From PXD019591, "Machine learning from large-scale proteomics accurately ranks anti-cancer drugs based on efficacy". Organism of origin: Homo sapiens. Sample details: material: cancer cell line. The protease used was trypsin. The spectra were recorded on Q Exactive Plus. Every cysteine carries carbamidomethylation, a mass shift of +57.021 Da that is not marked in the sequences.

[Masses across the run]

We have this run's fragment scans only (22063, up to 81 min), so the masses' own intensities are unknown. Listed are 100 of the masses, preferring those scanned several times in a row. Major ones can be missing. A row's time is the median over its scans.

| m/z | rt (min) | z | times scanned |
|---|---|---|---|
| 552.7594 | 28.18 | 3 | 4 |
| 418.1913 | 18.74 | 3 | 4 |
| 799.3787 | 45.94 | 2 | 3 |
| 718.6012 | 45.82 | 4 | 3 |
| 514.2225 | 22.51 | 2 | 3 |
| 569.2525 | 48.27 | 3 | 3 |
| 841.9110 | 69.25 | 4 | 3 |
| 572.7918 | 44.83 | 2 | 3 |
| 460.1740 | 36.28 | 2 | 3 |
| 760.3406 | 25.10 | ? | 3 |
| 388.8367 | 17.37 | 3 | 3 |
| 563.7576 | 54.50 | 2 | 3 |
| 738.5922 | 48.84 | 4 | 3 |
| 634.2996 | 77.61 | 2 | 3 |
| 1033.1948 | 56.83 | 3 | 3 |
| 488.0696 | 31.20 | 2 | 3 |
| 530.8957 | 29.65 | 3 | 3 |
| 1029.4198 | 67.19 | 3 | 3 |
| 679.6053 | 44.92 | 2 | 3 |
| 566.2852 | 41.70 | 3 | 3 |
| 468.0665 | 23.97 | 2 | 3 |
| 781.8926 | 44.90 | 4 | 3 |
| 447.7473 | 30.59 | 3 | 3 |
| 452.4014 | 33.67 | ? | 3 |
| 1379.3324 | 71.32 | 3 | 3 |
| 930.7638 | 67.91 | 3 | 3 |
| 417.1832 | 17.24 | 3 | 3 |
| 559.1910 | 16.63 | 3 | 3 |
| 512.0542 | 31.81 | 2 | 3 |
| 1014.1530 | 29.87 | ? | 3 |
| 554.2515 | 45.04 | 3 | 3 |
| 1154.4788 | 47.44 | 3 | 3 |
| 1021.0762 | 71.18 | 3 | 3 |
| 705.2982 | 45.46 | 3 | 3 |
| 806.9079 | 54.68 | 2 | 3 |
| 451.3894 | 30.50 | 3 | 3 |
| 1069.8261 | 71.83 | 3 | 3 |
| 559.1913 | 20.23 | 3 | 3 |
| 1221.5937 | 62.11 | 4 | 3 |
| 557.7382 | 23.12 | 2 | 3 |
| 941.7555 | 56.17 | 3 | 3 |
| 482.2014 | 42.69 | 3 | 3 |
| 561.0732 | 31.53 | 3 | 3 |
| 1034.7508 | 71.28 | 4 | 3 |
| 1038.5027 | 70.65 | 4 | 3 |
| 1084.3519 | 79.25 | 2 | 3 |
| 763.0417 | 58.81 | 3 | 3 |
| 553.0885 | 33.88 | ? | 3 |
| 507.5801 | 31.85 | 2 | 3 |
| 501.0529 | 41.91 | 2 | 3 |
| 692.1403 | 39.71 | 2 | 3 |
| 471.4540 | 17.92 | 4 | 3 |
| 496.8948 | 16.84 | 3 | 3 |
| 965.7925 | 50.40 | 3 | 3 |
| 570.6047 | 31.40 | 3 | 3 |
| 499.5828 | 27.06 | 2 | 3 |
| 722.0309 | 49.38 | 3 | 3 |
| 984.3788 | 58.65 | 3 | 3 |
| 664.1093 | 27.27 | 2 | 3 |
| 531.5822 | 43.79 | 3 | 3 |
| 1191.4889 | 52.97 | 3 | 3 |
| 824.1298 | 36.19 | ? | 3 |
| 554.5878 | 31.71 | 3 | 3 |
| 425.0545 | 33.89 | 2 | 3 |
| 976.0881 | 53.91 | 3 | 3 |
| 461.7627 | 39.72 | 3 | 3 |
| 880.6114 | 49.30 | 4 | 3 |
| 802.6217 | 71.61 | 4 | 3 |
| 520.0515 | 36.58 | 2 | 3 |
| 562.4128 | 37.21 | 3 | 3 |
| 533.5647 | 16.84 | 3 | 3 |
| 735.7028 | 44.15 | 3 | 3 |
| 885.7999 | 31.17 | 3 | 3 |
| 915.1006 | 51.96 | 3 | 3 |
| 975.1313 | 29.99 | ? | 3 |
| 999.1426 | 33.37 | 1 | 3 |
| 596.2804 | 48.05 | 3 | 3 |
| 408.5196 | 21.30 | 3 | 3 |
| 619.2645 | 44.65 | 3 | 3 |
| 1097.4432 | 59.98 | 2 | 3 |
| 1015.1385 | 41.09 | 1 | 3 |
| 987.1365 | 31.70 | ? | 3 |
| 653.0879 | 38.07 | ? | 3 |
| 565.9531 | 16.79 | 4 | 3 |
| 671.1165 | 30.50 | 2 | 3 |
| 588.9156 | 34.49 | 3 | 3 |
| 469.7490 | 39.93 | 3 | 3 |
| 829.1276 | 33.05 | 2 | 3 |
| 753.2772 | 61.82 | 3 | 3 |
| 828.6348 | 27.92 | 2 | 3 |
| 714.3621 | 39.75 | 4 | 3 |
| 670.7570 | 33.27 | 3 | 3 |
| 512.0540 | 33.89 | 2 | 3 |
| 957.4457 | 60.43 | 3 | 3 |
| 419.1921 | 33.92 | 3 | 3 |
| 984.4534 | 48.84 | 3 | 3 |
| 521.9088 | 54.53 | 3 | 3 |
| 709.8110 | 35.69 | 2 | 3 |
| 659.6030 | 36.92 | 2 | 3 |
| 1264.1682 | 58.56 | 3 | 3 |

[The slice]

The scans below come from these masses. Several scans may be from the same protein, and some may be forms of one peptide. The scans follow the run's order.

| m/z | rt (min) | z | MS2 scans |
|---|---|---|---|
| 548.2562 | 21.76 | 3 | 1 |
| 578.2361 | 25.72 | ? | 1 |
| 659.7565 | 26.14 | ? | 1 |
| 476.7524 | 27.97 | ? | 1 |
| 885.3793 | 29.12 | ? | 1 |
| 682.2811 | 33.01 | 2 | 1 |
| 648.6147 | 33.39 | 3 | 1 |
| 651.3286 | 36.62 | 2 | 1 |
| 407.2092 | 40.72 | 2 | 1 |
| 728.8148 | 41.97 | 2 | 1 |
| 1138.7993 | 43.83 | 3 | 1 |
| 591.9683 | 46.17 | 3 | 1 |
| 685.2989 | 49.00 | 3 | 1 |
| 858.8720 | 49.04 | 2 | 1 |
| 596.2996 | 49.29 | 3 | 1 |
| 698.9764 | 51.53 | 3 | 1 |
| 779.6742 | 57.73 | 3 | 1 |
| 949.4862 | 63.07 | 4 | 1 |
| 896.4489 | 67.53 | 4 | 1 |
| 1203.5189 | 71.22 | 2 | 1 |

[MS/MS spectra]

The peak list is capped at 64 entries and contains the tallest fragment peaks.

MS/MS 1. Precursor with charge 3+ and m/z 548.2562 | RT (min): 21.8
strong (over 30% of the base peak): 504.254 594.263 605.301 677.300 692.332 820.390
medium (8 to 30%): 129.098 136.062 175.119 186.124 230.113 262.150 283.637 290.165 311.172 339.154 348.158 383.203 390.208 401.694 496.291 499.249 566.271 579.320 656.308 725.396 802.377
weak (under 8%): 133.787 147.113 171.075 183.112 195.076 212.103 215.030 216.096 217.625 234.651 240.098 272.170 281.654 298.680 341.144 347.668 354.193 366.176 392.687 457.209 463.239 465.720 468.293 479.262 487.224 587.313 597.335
ID: KGS[+79.9663]QITQQSTNQSR [near certain, 99%]
Protein: Cyclin-dependent kinase 9 (CDK9, P50750)
Peak annotations: 175.119 -> y1, 262.150 -> y2, 390.208 -> y3, 504.254 -> y4, 605.301 -> y5, 692.332 -> y6, 820.390 -> y7, 186.124 -> b2, 594.263 -> b5, 348.158 -> b6^2+, 487.224 -> y4-NH3, 802.377 -> y7-H2O, 401.694 -> y7-H2O^2+, 465.720 -> y8-H2O^2+, 383.203 -> b4-H3PO4, 496.291 -> b5-H3PO4, 597.335 -> b6-H3PO4, 677.300 -> b6-H2O, 339.154 -> b6-H2O^2+, 725.396 -> b7-H3PO4, 566.271 -> a5, 212.103 -> int(TQ-H2O), 216.096 -> int(QS), 230.113 -> int(TQ)

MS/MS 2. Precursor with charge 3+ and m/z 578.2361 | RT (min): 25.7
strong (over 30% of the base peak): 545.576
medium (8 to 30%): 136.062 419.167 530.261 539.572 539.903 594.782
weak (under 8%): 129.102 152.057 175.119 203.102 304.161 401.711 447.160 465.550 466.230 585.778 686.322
ID: [-17.0265]-QES[+79.9663]HEQEVNREER [near certain, 99%]
Protein: Apolipoprotein B receptor (APOBR, Q0VD83)
Peak annotations: 175.119 -> y1, 304.161 -> y2, 401.711 -> y6^2+, 466.230 -> y7^2+, 530.261 -> y8^2+, 594.782 -> y9^2+, 686.322 -> y5-NH3, 585.778 -> y9-H2O^2+, 447.160 -> b4-H3PO4, 545.576 -> parent-H3PO4^3+

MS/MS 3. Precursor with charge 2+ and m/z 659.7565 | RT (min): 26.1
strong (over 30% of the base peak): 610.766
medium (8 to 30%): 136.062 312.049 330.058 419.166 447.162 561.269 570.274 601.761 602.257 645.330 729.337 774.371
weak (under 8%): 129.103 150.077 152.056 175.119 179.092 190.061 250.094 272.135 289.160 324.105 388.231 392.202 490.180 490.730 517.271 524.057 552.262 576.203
ID: [-17.0265]-QES[+79.9663]HEQEVNR [near certain, 99%]
Protein: Apolipoprotein B receptor (APOBR, Q0VD83)
Peak annotations: 175.119 -> y1, 289.160 -> y2, 388.231 -> y3, 517.271 -> y4, 645.330 -> y5, 774.371 -> y6, 272.135 -> y2-NH3, 490.730 -> y8-H3PO4^2+, 447.162 -> b4-H3PO4, 576.203 -> b5-H3PO4, 610.766 -> parent-H3PO4^2+

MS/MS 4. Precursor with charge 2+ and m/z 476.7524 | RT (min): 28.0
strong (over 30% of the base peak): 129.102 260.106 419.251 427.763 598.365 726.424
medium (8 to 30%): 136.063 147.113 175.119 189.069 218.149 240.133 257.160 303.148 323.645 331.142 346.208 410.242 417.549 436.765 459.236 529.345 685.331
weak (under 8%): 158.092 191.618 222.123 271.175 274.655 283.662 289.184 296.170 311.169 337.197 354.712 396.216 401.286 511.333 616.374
ID: KQS[+79.9663]QLLR [very likely, 95%]
Protein: Membrane-associated phosphatidylinositol transfer protein 1 (PITPNM1, O00562)
Peak annotations: 175.119 -> y1, 401.286 -> y3, 529.345 -> y4, 257.160 -> b2, 158.092 -> y1-NH3, 271.175 -> y2-NH3, 511.333 -> y4-H2O, 598.365 -> y5-H3PO4, 726.424 -> y6-H3PO4, 240.133 -> b2-NH3, 427.763 -> parent-H3PO4^2+

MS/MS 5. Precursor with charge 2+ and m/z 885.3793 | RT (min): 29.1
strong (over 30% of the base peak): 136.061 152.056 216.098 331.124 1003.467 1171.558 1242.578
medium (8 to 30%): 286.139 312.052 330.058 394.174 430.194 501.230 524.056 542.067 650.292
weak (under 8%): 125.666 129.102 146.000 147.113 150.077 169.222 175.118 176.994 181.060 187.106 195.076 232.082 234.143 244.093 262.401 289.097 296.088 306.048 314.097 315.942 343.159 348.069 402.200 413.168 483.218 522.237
ID: SQDVAVS[+79.9663]PQQQQCSK [near certain, 99%]
Protein: Enhancer of mRNA-decapping protein 3 (EDC3, Q96F86)
Peak annotations: 147.113 -> y1, 234.143 -> y2, 394.174 -> y3, 522.237 -> y4, 650.292 -> y5, 1003.467 -> y8, 216.098 -> b2, 331.124 -> b3, 430.194 -> b4, 501.230 -> b5, 129.102 -> y1-H2O, 1171.558 -> y10-H3PO4, 1242.578 -> y11-H3PO4, 314.097 -> b3-NH3, 413.168 -> b4-NH3, 483.218 -> b5-H2O, 402.200 -> a4, 244.093 -> int(QD), 286.139 -> int(DVA), 289.097 -> int(QC), 343.159 -> int(QDV)

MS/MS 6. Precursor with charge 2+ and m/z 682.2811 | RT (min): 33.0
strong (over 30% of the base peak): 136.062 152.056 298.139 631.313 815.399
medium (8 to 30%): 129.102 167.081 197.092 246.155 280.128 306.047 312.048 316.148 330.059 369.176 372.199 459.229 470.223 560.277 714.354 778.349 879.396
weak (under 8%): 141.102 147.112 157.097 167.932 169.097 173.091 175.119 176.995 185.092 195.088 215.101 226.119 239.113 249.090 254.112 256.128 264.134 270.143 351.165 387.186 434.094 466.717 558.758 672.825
ID: [+42.0106]-ATTATM[+15.9949]ATSGS[+79.9663]AR [very likely, 85%] or [+42.0106]-ATTATM[+15.9949]ATS[+79.9663]GSAR [long shot, 10%]
These differ only in where the modification sits.
Protein: Eukaryotic initiation factor 4A-III (EIF4A3, P38919)
Peak annotations for the first candidate: 175.119 -> y1, 246.155 -> y2, 215.101 -> b2, 316.148 -> b3, 387.186 -> b4, 372.199 -> y4-H3PO4, 459.229 -> y5-H3PO4, 560.277 -> y6-H3PO4, 631.313 -> y7-H3PO4, 778.349 -> y8-H3PO4, 879.396 -> y9-H3PO4, 197.092 -> b2-H2O, 298.139 -> b3-H2O, 369.176 -> b4-H2O, 470.223 -> b5-H2O, 173.091 -> int(TA), 249.090 -> int(TM[+15.9949])

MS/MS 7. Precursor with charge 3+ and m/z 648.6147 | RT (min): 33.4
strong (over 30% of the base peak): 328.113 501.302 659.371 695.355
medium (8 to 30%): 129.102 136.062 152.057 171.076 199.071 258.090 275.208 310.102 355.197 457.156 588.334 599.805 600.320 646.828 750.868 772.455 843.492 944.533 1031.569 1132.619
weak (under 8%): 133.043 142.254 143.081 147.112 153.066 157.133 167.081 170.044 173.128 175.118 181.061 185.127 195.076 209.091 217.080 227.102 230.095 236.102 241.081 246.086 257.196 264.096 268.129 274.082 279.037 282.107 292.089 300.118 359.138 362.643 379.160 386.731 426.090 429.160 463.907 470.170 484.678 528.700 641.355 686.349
ID: S[+79.9663]EEEPCTSTAIASPEKK [near certain, 99%]
Protein: Nucleolar protein 58 (NOP58, Q9Y2X3)
Peak annotations: 147.112 -> y1, 275.208 -> y2, 501.302 -> y4, 588.334 -> y5, 659.371 -> y6, 772.455 -> y7, 386.731 -> y7^2+, 843.492 -> y8, 944.533 -> y9, 1031.569 -> y10, 1132.619 -> y11, 646.828 -> y12^2+, 695.355 -> y13^2+, 426.090 -> b3, 129.102 -> y1-H2O, 257.196 -> y2-H2O, 641.355 -> y6-H2O, 686.349 -> y13-H2O^2+, 750.868 -> y14-H2O^2+, 199.071 -> b2-H3PO4, 279.037 -> b2-H2O, 328.113 -> b3-H3PO4, 457.156 -> b4-H3PO4, 157.133 -> int(AI-CO), 185.127 -> int(AI), 209.091 -> int(EP-H2O), 227.102 -> int(EP), 230.095 -> int(PC-CO), 258.090 -> int(PC), 355.197 -> int(PEK), 359.138 -> int(PCT), 133.043 -> imm C(cam)

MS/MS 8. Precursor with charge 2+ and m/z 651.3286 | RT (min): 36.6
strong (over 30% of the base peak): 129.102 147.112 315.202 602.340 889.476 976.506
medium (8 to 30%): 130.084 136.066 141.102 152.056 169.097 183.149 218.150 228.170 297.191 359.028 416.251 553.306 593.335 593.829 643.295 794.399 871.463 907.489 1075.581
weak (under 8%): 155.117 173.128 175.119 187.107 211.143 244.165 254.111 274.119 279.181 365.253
ID: KVS[+79.9663]LNTYTPAK [near certain, 99%]
Protein: Inositol hexakisphosphate and diphosphoinositol-pentakisphosphate kinase 2 (PPIP5K2, O43314)
Peak annotations: 147.112 -> y1, 218.150 -> y2, 315.202 -> y3, 416.251 -> y4, 794.399 -> y7, 907.489 -> y8, 228.170 -> b2, 129.102 -> y1-H2O, 130.084 -> y1-NH3, 976.506 -> y9-H3PO4, 1075.581 -> y10-H3PO4, 211.143 -> b2-NH3, 297.191 -> b3-H3PO4, 889.476 -> b8-H3PO4, 602.340 -> parent-H3PO4^2+, 141.102 -> int(PA-CO), 169.097 -> int(PA)

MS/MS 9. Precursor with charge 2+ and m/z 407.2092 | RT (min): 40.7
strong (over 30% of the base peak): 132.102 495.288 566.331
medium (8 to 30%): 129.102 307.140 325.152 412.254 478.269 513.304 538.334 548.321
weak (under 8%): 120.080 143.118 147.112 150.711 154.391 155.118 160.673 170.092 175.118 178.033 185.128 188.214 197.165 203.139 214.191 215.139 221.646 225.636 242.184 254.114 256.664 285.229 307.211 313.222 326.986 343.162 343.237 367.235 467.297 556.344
ID: KITS[+79.9663]TAL [very likely, 85%] or KITST[+79.9663]AL [long shot, 10%] or KIT[+79.9663]STAL [long shot, 5%]
These differ only in where the modification sits.
Protein: Ribosomal protein S6 kinase alpha-3 (RPS6KA3, P51812)
Peak annotations for the first candidate: 132.102 -> y1, 203.139 -> y2, 242.184 -> b2, 343.237 -> b3, 185.128 -> y2-H2O, 412.254 -> b4-H3PO4, 513.304 -> b5-H3PO4, 214.191 -> a2

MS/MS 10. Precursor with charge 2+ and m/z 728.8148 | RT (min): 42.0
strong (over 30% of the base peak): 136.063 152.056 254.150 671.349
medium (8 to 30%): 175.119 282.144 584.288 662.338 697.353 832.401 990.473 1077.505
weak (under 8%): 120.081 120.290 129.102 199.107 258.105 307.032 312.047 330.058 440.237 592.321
ID: [+42.0106]-AS[+79.9663]VSSATFSGHGAR [very likely, 90%]
Protein: 5'-deoxynucleotidase HDDC2 (HDDC2, Q7Z4H3)
Peak annotations: 175.119 -> y1, 440.237 -> y4, 584.288 -> y6, 832.401 -> y8, 990.473 -> y10, 1077.505 -> y11, 282.144 -> b3-H3PO4, 120.081 -> imm F

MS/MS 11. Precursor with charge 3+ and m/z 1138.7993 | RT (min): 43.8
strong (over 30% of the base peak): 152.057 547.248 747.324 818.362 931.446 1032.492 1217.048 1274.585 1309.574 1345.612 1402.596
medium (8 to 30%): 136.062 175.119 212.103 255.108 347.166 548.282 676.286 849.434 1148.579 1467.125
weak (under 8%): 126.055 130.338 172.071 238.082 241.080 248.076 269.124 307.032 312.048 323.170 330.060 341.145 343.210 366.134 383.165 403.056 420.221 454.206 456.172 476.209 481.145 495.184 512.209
ID: GNT[+79.9663]QEDAADGEQREEEETAGGQTLAAEAEGDR [near certain, 99%]
Protein: Apolipoprotein B receptor (APOBR, Q0VD83)
Peak annotations: 175.119 -> y1, 347.166 -> y3, 476.209 -> y4, 547.248 -> y5, 676.286 -> y6, 747.324 -> y7, 818.362 -> y8, 931.446 -> y9, 1032.492 -> y10, 1274.585 -> y13, 1345.612 -> y14, 1217.048 -> y23^2+, 172.071 -> b2, 481.145 -> b4, 255.108 -> b3-H3PO4, 383.165 -> b4-H3PO4, 512.209 -> b5-H3PO4

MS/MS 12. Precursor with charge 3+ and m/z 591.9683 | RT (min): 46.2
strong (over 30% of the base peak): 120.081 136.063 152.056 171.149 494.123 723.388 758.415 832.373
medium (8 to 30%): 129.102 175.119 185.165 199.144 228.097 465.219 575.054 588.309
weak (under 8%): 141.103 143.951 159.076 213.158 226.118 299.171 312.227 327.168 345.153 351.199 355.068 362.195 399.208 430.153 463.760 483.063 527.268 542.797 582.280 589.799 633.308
ID: VVLVSS[+79.9663]ASDIPVQSHR [toss-up, 50%] or VVLVSSAS[+79.9663]DIPVQSHR [toss-up, 45%] or VVLVS[+79.9663]SASDIPVQSHR [long shot, 5%]
These differ only in where the modification sits.
Protein: Utrophin (UTRN, P46939)
Peak annotations for the first candidate: 175.119 -> y1, 399.208 -> y3, 527.268 -> y4, 723.388 -> y6, 362.195 -> y6^2+, 199.144 -> b2, 312.227 -> b3, 589.799 -> y11-H3PO4^2+, 633.308 -> y12-H3PO4^2+, 171.149 -> a2

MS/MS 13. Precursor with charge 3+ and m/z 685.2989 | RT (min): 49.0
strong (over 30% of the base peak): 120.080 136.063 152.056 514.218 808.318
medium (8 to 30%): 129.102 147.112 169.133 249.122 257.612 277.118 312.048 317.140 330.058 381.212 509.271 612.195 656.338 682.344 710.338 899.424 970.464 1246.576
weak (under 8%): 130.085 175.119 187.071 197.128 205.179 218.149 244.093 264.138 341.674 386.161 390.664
ID: RCS[+79.9663]QPVFEADQFQYAK [near certain, 99%]
Protein: T-cell activation Rho GTPase-activating protein (TAGAP, Q8N103)
Peak annotations: 147.112 -> y1, 218.149 -> y2, 381.212 -> y3, 509.271 -> y4, 656.338 -> y5, 899.424 -> y7, 970.464 -> y8, 1246.576 -> y10, 317.140 -> b2, 612.195 -> b4, 808.318 -> b6, 129.102 -> y1-H2O, 130.085 -> y1-NH3, 386.161 -> b3-H3PO4, 514.218 -> b4-H3PO4, 257.612 -> b4-H3PO4^2+, 710.338 -> b6-H3PO4, 169.133 -> int(PV-CO), 187.071 -> int(AD), 197.128 -> int(PV), 244.093 -> int(DQ), 249.122 -> int(FE-CO), 277.118 -> int(FE), 120.080 -> imm F

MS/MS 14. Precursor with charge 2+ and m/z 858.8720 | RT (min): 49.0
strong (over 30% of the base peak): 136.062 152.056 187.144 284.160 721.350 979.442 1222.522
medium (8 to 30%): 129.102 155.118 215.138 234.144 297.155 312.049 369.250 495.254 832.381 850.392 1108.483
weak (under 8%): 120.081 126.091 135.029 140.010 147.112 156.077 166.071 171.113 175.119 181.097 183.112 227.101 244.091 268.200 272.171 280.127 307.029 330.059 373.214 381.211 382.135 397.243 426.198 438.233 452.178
ID: TLS[+79.9663]INEEEPEGGFSK [very likely, 95%]
Protein: Liprin-beta-2 (PPFIBP2, Q8ND30)
Peak annotations: 147.112 -> y1, 234.144 -> y2, 381.211 -> y3, 438.233 -> y4, 495.254 -> y5, 721.350 -> y7, 850.392 -> y8, 979.442 -> y9, 1108.483 -> y10, 1222.522 -> y11, 215.138 -> b2, 382.135 -> b3, 129.102 -> y1-H2O, 832.381 -> y8-H2O, 284.160 -> b3-H3PO4, 397.243 -> b4-H3PO4, 187.144 -> a2, 227.101 -> int(EP), 244.091 -> int(NE), 120.081 -> imm F

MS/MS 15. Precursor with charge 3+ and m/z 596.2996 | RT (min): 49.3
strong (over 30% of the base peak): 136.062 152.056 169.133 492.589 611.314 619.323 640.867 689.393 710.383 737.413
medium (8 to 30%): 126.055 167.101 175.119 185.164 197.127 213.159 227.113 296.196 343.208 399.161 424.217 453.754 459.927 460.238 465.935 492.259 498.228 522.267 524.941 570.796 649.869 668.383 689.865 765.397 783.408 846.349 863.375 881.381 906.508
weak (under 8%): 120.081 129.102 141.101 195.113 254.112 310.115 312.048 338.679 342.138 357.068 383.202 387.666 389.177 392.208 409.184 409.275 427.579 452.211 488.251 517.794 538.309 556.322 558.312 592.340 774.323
ID: QRASLS[+79.9663]SAPVVLVGDHA [likely, 65%] or QRASLSS[+79.9663]APVVLVGDHA [long shot, 20%] or QRAS[+79.9663]LSSAPVVLVGDHA [long shot, 10%]
These differ only in where the modification sits.
Protein: MAP kinase-interacting serine/threonine-protein kinase 2 (MKNK2, Q9HBH9)
Peak annotations for the first candidate: 227.113 -> y2, 342.138 -> y3, 399.161 -> y4, 498.228 -> y5, 611.314 -> y6, 710.383 -> y7, 906.508 -> y9, 453.754 -> y9^2+, 556.322 -> b5, 881.381 -> b8, 538.309 -> b5-H2O, 783.408 -> b8-H3PO4, 863.375 -> b8-H2O, 392.208 -> b8-H3PO4^2+, 296.196 -> int(PVV), 310.115 -> int(GDH), 409.184 -> int(VGDH)

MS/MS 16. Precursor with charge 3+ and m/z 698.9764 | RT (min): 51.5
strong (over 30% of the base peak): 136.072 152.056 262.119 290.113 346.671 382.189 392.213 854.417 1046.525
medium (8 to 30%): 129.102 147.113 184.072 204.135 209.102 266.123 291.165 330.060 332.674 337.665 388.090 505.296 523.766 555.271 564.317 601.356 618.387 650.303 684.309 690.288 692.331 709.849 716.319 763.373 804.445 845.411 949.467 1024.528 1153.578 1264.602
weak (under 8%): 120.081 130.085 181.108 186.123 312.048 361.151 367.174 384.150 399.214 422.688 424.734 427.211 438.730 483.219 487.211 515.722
ID: S[+79.9663]GYAFAHQEGYGELITSGK [near certain, 99%]
Protein: Probable phospholipid-transporting ATPase IM (ATP8B4, Q8TF62)
Peak annotations: 147.113 -> y1, 204.135 -> y2, 291.165 -> y3, 392.213 -> y4, 505.296 -> y5, 618.387 -> y6, 804.445 -> y8, 1024.528 -> y10, 1153.578 -> y11, 709.849 -> y13^2+, 854.417 -> y16^2+, 388.090 -> b3, 129.102 -> y1-H2O, 130.085 -> y1-NH3, 186.123 -> y2-H2O, 601.356 -> y6-NH3, 1264.602 -> y12-NH3, 845.411 -> y16-H2O^2+, 290.113 -> b3-H3PO4, 361.151 -> b4-H3PO4, 716.319 -> b7-H3PO4, 422.688 -> b8-H3PO4^2+, 487.211 -> b9-H3PO4^2+, 515.722 -> b10-H3PO4^2+, 690.288 -> b13-H3PO4^2+, 181.108 -> int(AH-CO), 209.102 -> int(AH), 266.123 -> int(HQ), 427.211 -> int(AFAH), 120.081 -> imm F

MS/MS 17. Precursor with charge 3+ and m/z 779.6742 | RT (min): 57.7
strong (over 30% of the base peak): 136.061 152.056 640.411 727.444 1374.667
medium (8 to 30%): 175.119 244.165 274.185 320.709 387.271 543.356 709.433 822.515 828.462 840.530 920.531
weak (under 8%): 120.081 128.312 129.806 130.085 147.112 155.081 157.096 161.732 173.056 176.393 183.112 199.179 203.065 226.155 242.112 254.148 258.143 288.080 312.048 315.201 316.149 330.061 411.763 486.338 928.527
ID: S[+79.9663]PSDEGPGSMGDDGQLSPGVLVR [likely, 70%] or SPSDEGPGS[+79.9663]MGDDGQLSPGVLVR [long shot, 10%] or SPS[+79.9663]DEGPGSMGDDGQLSPGVLVR [long shot, 10%]
These differ only in where the modification sits.
Protein: Mitogen-activated protein kinase kinase kinase kinase 1 (MAP4K1, Q92918)
Peak annotations for the first candidate: 175.119 -> y1, 274.185 -> y2, 387.271 -> y3, 486.338 -> y4, 543.356 -> y5, 640.411 -> y6, 320.709 -> y6^2+, 727.444 -> y7, 840.530 -> y8, 709.433 -> y7-H2O, 822.515 -> y8-H2O, 411.763 -> y8-H2O^2+, 155.081 -> int(GP), 157.096 -> int(GV), 173.056 -> int(GD), 203.065 -> int(SD), 242.112 -> int(PGS), 254.148 -> int(PGV), 288.080 -> int(GDD)

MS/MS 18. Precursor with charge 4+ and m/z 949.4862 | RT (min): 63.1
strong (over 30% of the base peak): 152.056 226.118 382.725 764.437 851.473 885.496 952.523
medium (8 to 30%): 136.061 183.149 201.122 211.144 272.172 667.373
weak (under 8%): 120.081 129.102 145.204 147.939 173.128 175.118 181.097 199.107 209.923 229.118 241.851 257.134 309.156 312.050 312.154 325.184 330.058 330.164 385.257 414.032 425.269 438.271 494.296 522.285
ID: EVTPILAQTQSSGPQTSTTPQVLS[+79.9663]PTITSPPNALPR [likely, 75%] or none of these [long shot, 25%]
Protein: Cell division cycle protein 27 homolog (CDC27, P30260), if the peptide is right
Peak annotations: 175.118 -> y1, 272.172 -> y2, 385.257 -> y3, 764.437 -> y7, 382.725 -> y7^2+, 851.473 -> y8, 952.523 -> y9, 229.118 -> b2, 330.164 -> b3, 885.496 -> y17-H3PO4^2+, 312.154 -> b3-H2O, 522.285 -> b5-H2O, 201.122 -> a2, 181.097 -> int(TP-H2O), 183.149 -> int(PI-CO), 199.107 -> int(TP), 211.144 -> int(PI), 226.118 -> int(PQ), 309.156 -> int(PPN), 325.184 -> int(PQV), 438.271 -> int(PQVL)

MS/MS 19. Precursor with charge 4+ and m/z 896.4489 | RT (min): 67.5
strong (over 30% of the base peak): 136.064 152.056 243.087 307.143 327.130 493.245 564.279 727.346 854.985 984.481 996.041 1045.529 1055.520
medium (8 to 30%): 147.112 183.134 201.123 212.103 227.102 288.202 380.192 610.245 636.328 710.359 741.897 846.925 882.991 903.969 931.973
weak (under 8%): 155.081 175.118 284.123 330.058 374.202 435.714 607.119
ID: KMHLAEPGPQS[+79.9663]LPLLLGPEPNDLASGLYASVCK [very likely, 90%]
Protein: Docking protein 3 (DOK3, Q7L591)
Peak annotations: 147.112 -> y1, 307.143 -> y2, 493.245 -> y4, 564.279 -> y5, 727.346 -> y6, 984.481 -> y9, 1055.520 -> y10, 710.359 -> b6, 846.925 -> b15^2+, 931.973 -> b17^2+, 636.328 -> b12-H3PO4^2+, 882.991 -> b17-H3PO4^2+, 996.041 -> b19-H3PO4^2+, 155.081 -> int(PG), 212.103 -> int(PN), 227.102 -> int(EP), 284.123 -> int(EPG), 327.130 -> int(PND), 380.192 -> int(PGPQ)

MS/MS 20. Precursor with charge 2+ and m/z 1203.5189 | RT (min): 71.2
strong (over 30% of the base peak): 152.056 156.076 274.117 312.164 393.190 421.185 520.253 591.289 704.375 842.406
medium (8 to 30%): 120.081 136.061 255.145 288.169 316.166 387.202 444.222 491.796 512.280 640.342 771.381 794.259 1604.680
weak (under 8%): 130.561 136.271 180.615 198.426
ID: GFS[+79.9663]FVAITSDDESQAMQTVGVH [near certain, 99%]
Protein: Ribosomal protein S6 kinase alpha-3 (RPS6KA3, P51812)
Peak annotations: 156.076 -> y1, 255.145 -> y2, 312.164 -> y3, 512.280 -> y5, 640.342 -> y6, 771.381 -> y7, 842.406 -> y8, 1604.680 -> y15, 274.117 -> b3-H3PO4, 421.185 -> b4-H3PO4, 520.253 -> b5-H3PO4, 591.289 -> b6-H3PO4, 704.375 -> b7-H3PO4, 120.081 -> imm F

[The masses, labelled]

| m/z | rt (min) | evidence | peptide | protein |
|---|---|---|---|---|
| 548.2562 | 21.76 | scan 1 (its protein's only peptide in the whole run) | KGS[+79.9663]QITQQSTNQSR | CDK9 (rests on one peptide) |
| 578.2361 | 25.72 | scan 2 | [-17.0265]-QES[+79.9663]HEQEVNREER | APOBR |
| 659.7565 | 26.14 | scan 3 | [-17.0265]-QES[+79.9663]HEQEVNR | APOBR |
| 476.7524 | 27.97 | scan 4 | KQS[+79.9663]QLLR | PITPNM1 |
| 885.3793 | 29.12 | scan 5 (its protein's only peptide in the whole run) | SQDVAVS[+79.9663]PQQQQCSK | EDC3 (rests on one peptide) |
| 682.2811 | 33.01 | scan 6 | [+42.0106]-ATTATM[+15.9949]ATSGS[+79.9663]AR (site uncertain) | EIF4A3 |
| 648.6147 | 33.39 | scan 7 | S[+79.9663]EEEPCTSTAIASPEKK | NOP58 |
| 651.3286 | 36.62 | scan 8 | KVS[+79.9663]LNTYTPAK | PPIP5K2 |
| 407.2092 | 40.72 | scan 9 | KITS[+79.9663]TAL (site uncertain) | RPS6KA3 |
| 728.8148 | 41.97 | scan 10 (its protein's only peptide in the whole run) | [+42.0106]-AS[+79.9663]VSSATFSGHGAR | HDDC2 (rests on one peptide) |
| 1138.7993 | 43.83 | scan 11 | GNT[+79.9663]QEDAADGEQREEEETAGGQTLAAEAEGDR | APOBR |
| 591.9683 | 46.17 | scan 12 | VVLVSS[+79.9663]ASDIPVQSHR (site uncertain) | UTRN |
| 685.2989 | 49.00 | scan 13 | RCS[+79.9663]QPVFEADQFQYAK | TAGAP |
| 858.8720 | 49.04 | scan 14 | TLS[+79.9663]INEEEPEGGFSK | PPFIBP2 |
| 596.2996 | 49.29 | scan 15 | QRASLS[+79.9663]SAPVVLVGDHA (site uncertain) | MKNK2 |
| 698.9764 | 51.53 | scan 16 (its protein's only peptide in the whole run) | S[+79.9663]GYAFAHQEGYGELITSGK | ATP8B4 (rests on one peptide) |
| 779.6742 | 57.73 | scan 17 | S[+79.9663]PSDEGPGSMGDDGQLSPGVLVR (site uncertain) | MAP4K1 |
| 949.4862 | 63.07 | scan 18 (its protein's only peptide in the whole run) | EVTPILAQTQSSGPQTSTTPQVLS[+79.9663]PTITSPPNALPR (uncertain) | CDC27, if the peptide is right (rests on one peptide) |
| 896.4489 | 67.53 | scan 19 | KMHLAEPGPQS[+79.9663]LPLLLGPEPNDLASGLYASVCK | DOK3 |
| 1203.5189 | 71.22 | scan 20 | GFS[+79.9663]FVAITSDDESQAMQTVGVH | RPS6KA3 |

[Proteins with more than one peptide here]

- Scans 2, 3 and 11: 3 peptides of Apolipoprotein B receptor (APOBR, Q0VD83). These scans cover residues 160-172 and 635-666 of its 1097 residues.
- Scans 9 and 20: 2 peptides of Ribosomal protein S6 kinase alpha-3 (RPS6KA3, P51812). These scans cover residues 384-405 and 734-740 of its 740 residues.